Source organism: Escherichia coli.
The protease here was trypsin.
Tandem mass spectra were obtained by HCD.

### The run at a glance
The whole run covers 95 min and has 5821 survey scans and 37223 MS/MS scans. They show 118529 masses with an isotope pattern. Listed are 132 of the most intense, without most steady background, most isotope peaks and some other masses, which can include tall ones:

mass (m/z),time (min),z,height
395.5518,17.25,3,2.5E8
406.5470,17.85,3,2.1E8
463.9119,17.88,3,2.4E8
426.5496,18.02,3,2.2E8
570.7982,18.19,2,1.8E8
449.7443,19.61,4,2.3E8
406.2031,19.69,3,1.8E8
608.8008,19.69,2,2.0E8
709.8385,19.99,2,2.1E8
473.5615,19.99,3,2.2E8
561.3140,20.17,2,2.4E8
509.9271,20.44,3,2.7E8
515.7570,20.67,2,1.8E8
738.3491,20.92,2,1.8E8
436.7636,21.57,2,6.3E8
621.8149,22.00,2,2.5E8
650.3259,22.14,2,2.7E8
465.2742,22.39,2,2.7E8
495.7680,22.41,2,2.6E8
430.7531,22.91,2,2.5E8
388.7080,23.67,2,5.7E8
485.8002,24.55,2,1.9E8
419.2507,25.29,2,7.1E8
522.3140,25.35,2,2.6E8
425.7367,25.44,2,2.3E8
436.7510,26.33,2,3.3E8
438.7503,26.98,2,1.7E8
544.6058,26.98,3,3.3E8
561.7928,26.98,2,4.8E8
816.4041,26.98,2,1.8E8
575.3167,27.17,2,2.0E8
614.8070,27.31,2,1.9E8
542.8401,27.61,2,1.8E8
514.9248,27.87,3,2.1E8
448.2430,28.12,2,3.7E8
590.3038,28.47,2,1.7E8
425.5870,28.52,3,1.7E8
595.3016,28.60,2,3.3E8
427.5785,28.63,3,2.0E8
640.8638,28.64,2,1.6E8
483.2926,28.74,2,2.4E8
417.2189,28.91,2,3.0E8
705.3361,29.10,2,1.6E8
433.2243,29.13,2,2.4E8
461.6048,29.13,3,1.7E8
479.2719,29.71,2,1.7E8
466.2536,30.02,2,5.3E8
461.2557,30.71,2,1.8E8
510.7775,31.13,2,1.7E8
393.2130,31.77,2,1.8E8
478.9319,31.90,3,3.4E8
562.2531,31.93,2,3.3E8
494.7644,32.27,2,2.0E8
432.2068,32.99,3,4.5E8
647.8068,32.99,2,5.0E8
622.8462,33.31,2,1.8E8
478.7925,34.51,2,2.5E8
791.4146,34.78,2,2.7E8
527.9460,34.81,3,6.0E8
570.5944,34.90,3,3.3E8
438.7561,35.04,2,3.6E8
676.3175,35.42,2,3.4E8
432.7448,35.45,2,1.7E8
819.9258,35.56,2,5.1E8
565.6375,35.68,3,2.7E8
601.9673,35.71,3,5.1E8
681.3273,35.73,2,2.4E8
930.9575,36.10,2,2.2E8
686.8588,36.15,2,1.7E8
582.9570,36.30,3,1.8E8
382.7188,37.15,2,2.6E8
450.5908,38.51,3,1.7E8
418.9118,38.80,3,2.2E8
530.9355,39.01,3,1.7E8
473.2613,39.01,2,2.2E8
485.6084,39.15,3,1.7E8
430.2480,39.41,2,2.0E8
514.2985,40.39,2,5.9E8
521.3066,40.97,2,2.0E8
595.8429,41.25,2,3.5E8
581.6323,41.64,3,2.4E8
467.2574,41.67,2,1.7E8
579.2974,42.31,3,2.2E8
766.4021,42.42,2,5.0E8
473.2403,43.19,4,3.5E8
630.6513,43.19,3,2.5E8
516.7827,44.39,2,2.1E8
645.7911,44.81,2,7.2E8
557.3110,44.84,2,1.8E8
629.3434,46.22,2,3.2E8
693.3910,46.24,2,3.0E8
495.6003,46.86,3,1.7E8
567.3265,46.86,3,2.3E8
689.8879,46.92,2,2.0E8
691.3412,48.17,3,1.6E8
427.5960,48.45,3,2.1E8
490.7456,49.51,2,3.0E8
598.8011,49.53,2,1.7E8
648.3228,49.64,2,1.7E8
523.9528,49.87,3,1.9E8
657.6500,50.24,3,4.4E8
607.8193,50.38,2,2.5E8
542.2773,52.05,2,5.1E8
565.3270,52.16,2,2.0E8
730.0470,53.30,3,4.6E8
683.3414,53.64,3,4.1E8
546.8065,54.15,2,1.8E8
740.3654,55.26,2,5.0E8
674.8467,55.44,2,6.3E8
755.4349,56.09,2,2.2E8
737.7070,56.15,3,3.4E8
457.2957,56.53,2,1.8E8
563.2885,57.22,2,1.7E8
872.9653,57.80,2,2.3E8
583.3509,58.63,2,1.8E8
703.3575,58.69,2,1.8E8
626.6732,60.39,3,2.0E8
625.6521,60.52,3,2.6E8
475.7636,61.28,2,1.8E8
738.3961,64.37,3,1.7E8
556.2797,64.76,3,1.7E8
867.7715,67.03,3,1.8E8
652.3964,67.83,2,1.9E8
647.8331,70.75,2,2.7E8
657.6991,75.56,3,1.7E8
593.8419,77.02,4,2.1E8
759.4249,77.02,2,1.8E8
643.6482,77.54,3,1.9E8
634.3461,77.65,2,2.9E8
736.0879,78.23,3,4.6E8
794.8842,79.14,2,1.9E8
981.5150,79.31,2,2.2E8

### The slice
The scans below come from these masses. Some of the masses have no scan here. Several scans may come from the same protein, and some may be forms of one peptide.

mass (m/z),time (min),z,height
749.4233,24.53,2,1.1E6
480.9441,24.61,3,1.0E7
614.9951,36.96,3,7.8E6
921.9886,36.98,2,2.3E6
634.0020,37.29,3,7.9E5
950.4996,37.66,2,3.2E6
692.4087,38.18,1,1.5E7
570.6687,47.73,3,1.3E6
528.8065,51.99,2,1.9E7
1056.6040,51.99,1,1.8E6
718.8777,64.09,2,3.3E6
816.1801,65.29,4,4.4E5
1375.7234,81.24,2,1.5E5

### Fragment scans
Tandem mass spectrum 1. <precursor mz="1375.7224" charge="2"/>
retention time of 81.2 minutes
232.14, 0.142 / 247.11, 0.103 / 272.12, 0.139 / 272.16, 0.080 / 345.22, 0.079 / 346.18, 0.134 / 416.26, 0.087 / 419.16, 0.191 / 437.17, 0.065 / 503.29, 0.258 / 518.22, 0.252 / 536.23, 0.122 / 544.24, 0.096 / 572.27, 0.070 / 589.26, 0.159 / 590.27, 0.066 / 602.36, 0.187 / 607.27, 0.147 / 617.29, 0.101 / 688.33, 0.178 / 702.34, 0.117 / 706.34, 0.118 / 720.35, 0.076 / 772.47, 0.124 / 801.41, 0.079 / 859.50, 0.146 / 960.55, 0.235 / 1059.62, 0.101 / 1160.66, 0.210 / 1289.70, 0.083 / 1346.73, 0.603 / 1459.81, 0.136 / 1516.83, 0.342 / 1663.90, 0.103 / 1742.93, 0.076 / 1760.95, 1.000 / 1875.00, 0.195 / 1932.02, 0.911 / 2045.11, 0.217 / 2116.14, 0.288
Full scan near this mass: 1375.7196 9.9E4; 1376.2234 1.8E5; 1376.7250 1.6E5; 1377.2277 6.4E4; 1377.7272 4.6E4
Fragment ions: 232.14 [y2], 345.22 [y3], 416.26 [y4], 503.29 [y5], 602.36 [y6], 772.47 [y8], 859.50 [y9], 960.55 [y10], 1059.62 [y11], 1160.66 [y12], 1289.70 [y13], 1346.73 [y14], 1459.81 [y15], 1516.83 [y16], 1663.90 [y17], 1760.95 [y18], 1875.00 [y19], 1932.02 [y20], 2045.11 [y21], 2116.14 [y22], 272.12 [b3], 536.23 [b5], 706.34 [b7], 518.22 [b5-H2O], 617.29 [b6-H2O], 688.33 [b7-H2O], 801.41 [b8-H2O], 272.16 [int. TVA], 437.17 [int. GDYT]
Proposed peptides: {"VGDYTVAIGNPFGLGETVTSGIVSALGR": "99%"}

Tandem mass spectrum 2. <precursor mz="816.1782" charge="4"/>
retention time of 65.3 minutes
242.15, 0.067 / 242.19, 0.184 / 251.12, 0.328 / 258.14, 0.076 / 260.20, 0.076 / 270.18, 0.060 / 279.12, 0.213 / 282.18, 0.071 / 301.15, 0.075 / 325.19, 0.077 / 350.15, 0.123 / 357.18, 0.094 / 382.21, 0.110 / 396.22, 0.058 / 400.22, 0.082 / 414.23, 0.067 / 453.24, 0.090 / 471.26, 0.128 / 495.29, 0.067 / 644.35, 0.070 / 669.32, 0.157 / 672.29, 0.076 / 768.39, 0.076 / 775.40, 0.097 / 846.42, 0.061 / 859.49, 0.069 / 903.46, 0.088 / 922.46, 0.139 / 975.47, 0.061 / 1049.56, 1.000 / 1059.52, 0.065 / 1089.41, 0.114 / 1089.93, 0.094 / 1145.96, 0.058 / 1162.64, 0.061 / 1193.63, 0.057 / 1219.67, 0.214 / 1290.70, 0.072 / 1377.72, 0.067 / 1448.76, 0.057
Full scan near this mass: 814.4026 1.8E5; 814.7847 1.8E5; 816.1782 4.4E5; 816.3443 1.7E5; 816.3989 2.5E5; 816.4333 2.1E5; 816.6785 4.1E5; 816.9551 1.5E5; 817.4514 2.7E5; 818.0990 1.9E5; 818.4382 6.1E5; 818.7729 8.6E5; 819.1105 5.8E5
Fragment ions: 260.20 [y2], 859.49 [y8], 279.12 [b2], 350.15 [b3], 242.19 [y2-H2O], 251.12 [a2], 242.15 [int. ALG], 258.14 [int. LGS], 270.18 [int. GVI], 301.15 [int. DKG]
Proposed peptides: {"FMALGSGVIIDADKGYVVTN[+0.9840]NHVVDNATVIK": "20%", "FMALGSGVIIDADKGYVVTNN[+0.9840]HVVDNATVIK": "20%", "FMALGSGVIIDADKGYVVTNNHVVDNATVIK picked at isotope +1": "10%"}

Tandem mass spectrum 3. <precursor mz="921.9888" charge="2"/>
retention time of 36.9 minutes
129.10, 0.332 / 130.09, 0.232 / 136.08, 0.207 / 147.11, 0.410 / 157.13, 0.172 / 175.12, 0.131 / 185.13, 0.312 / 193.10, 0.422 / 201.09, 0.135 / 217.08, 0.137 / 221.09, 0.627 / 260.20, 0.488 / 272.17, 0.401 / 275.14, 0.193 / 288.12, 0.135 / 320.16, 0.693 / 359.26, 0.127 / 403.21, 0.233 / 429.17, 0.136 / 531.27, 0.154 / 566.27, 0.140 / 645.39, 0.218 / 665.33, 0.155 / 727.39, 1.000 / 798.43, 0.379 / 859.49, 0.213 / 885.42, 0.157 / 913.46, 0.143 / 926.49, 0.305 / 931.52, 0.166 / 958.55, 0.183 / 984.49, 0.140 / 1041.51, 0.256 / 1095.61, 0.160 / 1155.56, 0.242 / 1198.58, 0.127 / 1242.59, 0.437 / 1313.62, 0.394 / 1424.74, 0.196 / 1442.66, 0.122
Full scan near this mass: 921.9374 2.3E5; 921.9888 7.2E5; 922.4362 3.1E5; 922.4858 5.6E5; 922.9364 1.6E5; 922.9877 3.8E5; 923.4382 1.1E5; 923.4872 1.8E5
Fragment ions: 147.11 [y1], 260.20 [y2], 359.26 [y3], 645.39 [y6], 859.49 [y8], 958.55 [y9], 1095.61 [y10], 1424.74 [y13], 221.09 [b2], 320.16 [b3], 885.42 [b8], 984.49 [b9], 1198.58 [b11], 129.10 [y1-H2O], 130.09 [y1-NH3], 193.10 [a2], 136.08 [Y immonium]
Proposed peptides: {"GYVVTNNHVVDNATVIK": "99%"}

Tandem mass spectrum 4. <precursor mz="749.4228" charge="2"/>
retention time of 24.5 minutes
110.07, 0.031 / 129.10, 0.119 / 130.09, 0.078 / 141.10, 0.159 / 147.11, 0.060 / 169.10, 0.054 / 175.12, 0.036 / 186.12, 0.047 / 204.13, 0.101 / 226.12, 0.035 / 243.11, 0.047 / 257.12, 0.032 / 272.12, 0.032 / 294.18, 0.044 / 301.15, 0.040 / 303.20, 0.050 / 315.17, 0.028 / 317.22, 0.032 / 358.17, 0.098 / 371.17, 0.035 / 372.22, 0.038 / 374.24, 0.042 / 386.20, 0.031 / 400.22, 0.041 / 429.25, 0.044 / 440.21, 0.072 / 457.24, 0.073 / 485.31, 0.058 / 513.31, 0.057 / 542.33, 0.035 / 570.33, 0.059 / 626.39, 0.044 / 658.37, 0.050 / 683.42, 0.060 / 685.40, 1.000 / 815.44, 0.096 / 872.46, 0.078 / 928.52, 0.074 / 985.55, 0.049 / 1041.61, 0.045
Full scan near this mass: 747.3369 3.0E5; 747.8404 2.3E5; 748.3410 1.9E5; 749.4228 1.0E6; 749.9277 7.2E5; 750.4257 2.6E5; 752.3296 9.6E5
Fragment ions: no ion series assigned
Proposed peptides: not identified

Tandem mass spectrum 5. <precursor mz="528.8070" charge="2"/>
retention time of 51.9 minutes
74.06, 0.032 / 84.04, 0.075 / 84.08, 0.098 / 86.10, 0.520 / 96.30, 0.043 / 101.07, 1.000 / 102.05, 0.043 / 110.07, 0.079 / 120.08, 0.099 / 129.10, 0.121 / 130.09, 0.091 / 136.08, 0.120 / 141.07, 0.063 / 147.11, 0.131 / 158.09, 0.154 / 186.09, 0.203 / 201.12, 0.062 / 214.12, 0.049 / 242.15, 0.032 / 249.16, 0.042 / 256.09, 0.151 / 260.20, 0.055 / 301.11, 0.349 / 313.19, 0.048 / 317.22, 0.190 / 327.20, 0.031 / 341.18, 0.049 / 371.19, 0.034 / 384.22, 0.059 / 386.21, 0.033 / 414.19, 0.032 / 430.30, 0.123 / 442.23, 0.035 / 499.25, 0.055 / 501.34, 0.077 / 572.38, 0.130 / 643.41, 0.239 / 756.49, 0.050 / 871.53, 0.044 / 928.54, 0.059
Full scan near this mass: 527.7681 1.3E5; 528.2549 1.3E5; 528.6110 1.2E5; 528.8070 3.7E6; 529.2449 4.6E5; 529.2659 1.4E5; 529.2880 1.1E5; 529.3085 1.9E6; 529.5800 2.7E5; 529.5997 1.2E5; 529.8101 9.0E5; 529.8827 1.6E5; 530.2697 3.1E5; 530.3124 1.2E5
Fragment ions: 147.11 [y1], 260.20 [y2], 317.22 [y3], 430.30 [y4], 499.25 [b6], 129.10 [y1-H2O], 130.09 [y1-NH3], 141.07 [b2-H2O], 74.06 [a1], 313.19 [int. AQI], 341.18 [int. TPAA], 384.22 [int. AAQI], 84.04 [Q-NH3 immonium], 84.08 [K-NH3 immonium], 86.10 [L/I immonium], 101.07 [Q immonium]
Proposed peptides: {"TGTPAAQIGLK": "99%"}

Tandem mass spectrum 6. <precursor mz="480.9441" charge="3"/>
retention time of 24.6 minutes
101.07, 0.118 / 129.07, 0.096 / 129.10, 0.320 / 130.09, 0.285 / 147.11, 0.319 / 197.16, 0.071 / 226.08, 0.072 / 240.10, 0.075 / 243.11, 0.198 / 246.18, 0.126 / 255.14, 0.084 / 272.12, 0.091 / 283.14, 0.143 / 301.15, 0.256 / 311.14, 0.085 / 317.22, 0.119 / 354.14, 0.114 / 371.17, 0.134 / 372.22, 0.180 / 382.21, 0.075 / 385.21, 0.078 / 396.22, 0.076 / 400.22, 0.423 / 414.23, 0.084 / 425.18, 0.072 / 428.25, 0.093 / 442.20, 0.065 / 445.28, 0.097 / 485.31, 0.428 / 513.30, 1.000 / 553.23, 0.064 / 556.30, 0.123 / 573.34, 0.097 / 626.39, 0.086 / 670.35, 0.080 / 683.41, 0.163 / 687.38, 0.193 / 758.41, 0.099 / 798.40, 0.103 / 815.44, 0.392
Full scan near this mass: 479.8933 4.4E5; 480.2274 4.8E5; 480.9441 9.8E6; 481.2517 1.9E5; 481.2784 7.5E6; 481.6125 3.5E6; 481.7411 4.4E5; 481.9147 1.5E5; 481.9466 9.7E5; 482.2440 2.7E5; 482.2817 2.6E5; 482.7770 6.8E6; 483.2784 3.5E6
Fragment ions: 147.11 [y1], 246.18 [y2], 317.22 [y3], 445.28 [y4], 573.34 [y5], 687.38 [y6], 758.41 [y7], 815.44 [y8], 301.15 [b3], 400.22 [b4], 513.30 [b5], 626.39 [b6], 683.41 [b7], 129.10 [y1-H2O], 130.09 [y1-NH3], 428.25 [y4-NH3], 670.35 [y6-NH3], 798.40 [y8-NH3], 283.14 [b3-H2O], 382.21 [b4-H2O], 372.22 [a4], 485.31 [a5], 129.07 [int. GA], 243.11 [int. NQ], 272.12 [int. GDV], 371.17 [int. NQQ], 385.21 [int. GDVI], 442.20 [int. ANQQ], 101.07 [Q immonium]
Proposed peptides: {"KGDVIIGANQQAVK": "99%"}

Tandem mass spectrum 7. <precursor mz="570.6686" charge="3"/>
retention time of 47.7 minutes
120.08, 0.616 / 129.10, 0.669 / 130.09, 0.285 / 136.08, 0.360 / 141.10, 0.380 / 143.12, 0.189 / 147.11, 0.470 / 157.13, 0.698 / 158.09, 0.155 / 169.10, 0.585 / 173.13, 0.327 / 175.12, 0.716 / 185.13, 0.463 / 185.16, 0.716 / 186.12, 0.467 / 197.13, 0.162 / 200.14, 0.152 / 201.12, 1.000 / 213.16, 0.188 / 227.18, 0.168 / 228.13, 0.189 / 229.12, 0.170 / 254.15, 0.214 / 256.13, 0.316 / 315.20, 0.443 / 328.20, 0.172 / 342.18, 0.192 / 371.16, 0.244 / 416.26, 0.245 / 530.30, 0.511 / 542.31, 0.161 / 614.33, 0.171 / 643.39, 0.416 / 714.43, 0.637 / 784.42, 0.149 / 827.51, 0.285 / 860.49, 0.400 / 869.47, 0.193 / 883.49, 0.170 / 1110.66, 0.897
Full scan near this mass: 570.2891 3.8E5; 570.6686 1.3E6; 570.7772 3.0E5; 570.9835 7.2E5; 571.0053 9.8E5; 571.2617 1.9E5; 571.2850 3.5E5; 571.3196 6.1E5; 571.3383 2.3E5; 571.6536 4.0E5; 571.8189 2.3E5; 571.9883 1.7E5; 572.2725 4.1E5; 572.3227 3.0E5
Fragment ions: 175.12 [y1], 416.26 [y3], 530.30 [y4], 643.39 [y5], 714.43 [y6], 827.51 [y7], 1110.66 [y10], 784.42 [b7], 883.49 [b8], 158.09 [y1-NH3], 129.10 [a1]
Proposed peptides: {"[+57.0215]-VLDSKPSVLALNIQR": "40%", "VLDSK[+57.0215]PSVLALNIQR": "25%", "VLD[+57.0215]SKPSVLALNIQR": "10%"}

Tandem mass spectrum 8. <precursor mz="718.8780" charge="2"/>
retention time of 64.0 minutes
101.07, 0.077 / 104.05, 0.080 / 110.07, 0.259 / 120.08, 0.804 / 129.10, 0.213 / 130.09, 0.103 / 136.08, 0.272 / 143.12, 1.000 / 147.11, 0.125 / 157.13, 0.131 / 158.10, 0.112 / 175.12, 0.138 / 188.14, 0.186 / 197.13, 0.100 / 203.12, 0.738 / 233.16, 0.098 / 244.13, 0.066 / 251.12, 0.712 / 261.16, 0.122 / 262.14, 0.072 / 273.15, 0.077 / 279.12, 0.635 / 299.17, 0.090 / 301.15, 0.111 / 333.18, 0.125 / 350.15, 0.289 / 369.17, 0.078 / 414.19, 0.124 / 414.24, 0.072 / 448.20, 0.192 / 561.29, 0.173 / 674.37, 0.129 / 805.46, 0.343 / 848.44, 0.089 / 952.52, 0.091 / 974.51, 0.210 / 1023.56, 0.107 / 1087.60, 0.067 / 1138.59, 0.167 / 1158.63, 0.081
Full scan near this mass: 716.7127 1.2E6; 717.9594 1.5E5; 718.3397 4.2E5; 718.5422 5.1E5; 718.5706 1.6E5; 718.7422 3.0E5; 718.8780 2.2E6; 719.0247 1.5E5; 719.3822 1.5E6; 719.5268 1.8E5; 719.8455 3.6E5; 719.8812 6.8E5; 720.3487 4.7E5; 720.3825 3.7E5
Fragment ions: 147.11 [y1], 262.14 [y2], 333.18 [y3], 448.20 [y4], 561.29 [y5], 674.37 [y6], 974.51 [y10], 1087.60 [y11], 1158.63 [y12], 279.12 [b2], 350.15 [b3], 129.10 [y1-H2O], 130.09 [y1-NH3], 244.13 [y2-H2O], 251.12 [a2], 301.15 [int. GSGV], 104.05 [M immonium], 120.08 [F immonium]
Proposed peptides: {"FMALGSGVIIDADK": "99%"}

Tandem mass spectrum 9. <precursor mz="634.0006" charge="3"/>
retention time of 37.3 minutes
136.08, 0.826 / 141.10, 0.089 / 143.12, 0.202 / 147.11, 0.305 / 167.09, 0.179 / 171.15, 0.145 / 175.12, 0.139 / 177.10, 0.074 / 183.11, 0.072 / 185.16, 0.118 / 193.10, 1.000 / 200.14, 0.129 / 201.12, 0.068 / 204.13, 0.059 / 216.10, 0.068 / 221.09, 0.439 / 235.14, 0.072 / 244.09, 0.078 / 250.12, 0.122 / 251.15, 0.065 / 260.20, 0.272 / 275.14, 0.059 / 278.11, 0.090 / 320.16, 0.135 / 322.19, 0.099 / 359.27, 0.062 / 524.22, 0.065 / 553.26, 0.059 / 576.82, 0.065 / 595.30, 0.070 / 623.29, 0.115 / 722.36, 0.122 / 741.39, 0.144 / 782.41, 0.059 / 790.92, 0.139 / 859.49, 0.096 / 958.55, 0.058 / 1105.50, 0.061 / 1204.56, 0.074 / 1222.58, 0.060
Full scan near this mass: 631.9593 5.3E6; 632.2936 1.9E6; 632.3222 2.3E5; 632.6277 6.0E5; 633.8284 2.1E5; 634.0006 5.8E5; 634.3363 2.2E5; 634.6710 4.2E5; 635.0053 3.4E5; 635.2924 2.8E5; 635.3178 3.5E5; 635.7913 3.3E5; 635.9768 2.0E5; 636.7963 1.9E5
Compared with scan 3, this peptide measures about 57.02 Da heavier. The peaks in common include that scan's b2, b3, y1, y2, y3, y8 and y9.
Fragment ions: 147.11 [y1], 260.20 [y2], 359.27 [y3], 859.49 [y8], 958.55 [y9], 576.82 [y10^2], 741.39 [y13^2], 790.92 [y14^2], 221.09 [b2], 320.16 [b3], 782.41 [y14-NH3^2], 193.10 [a2], 183.11 [int. VT-H2O], 201.12 [int. VT], 216.10 [int. TN], 524.22 [int. TNNH[+57.0215]], 136.08 [Y immonium]
Proposed peptides: {"GYVVTNNH[+57.0215]VVDNATVIK": "90%"}

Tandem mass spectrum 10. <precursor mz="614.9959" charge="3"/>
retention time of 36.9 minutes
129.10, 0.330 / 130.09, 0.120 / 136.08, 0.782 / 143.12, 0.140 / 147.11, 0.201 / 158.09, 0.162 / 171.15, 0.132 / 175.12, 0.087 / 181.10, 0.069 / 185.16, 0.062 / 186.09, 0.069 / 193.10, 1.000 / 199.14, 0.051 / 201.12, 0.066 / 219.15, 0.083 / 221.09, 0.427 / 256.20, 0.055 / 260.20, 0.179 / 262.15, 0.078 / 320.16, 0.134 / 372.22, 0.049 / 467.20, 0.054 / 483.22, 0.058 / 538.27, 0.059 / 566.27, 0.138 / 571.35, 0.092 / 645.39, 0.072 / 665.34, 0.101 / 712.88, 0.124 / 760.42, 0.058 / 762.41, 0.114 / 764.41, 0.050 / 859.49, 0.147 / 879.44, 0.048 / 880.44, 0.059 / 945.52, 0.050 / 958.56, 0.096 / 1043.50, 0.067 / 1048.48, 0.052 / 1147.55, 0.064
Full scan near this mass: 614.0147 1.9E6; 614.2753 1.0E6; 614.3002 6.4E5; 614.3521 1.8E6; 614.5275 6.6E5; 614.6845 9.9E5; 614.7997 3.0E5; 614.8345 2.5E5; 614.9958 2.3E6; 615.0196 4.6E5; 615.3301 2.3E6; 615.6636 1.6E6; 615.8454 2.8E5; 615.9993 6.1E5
The same neutral mass as scan 3, in a different charge state and at about the same time. Recurring here: that scan's b2, b3, y1, y2, y6, y8 and y9.
Fragment ions: 147.11 [y1], 260.20 [y2], 645.39 [y6], 760.42 [y7], 859.49 [y8], 958.56 [y9], 712.88 [y13^2], 762.41 [y14^2], 221.09 [b2], 320.16 [b3], 129.10 [y1-H2O], 130.09 [y1-NH3], 193.10 [a2], 158.09 [int. NA-CO], 171.15 [int. VV-CO], 186.09 [int. NA], 199.14 [int. VV], 201.12 [int. VT], 467.20 [int. TNNH], 136.08 [Y immonium]
Proposed peptides: {"GYVVTNNHVVDNATVIK": "99%"}

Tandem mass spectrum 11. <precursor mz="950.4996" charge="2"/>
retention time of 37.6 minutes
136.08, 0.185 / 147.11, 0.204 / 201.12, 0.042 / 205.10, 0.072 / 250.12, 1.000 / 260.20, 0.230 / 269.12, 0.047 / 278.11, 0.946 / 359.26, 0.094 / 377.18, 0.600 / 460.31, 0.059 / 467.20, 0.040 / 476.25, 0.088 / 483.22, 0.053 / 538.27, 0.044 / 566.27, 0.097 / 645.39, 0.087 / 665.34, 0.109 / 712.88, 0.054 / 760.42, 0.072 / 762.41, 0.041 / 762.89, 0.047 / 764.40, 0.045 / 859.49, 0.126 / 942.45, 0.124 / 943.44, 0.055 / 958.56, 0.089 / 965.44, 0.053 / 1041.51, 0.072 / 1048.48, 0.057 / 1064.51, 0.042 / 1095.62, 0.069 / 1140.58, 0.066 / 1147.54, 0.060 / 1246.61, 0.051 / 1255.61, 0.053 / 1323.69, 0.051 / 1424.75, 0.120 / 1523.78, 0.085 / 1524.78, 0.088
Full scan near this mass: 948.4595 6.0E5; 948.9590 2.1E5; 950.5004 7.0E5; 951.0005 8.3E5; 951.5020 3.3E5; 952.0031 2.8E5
Same neutral mass as scan 9, in a different charge state and at about the same time. A modification may sit on another residue here, which would move the fragments between the two sites. Shared peaks include scan 9's y1, y2, y3, y8 and y9.
Fragment ions: 147.11 [y1], 260.20 [y2], 359.26 [y3], 460.31 [y4], 645.39 [y6], 760.42 [y7], 859.49 [y8], 958.56 [y9], 1095.62 [y10], 1323.69 [y12], 1424.75 [y13], 712.88 [y13^2], 762.41 [y14^2], 278.11 [b2], 377.18 [b3], 476.25 [b4], 942.45 [b8], 1041.51 [b9], 1140.58 [b10], 1255.61 [b11], 250.12 [a2], 201.12 [int. VT], 467.20 [int. TNNH], 136.08 [Y immonium]
Proposed peptides: {"[+57.0215]-GYVVTNNHVVDNATVIK": "75%"}

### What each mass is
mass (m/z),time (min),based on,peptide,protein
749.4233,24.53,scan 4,unassigned,-
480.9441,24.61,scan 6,KGDVIIGANQQAVK,degP
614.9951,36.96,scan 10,GYVVTNNHVVDNATVIK,degP
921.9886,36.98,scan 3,GYVVTNNHVVDNATVIK,degP
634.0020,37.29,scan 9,GYVVTNNH[+57.0215]VVDNATVIK,degP
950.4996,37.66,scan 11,[+57.0215]-GYVVTNNHVVDNATVIK (uncertain),"degP, if the peptide is right"
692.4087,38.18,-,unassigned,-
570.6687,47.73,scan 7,[+57.0215]-VLDSKPSVLALNIQR (only a guess),"degP, if the peptide is right"
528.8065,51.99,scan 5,TGTPAAQIGLK,degP
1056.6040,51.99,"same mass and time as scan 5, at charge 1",TGTPAAQIGLK,degP
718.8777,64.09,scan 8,FMALGSGVIIDADK,degP
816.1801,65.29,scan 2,FMALGSGVIIDADKGYVVTN[+0.9840]NHVVDNATVIK (only a guess),"degP, if the peptide is right"
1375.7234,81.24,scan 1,VGDYTVAIGNPFGLGETVTSGIVSALGR,degP

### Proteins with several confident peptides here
- Scans 1, 3, 5, 6, 8, 9 and 10: 5 peptides of Periplasmic serine endoprotease DegP (degP, P0C0V1). These scans cover residues 110-140, 186-213 and 418-442 of its 474 residues. Scans 2, 7 and 11 may belong here too.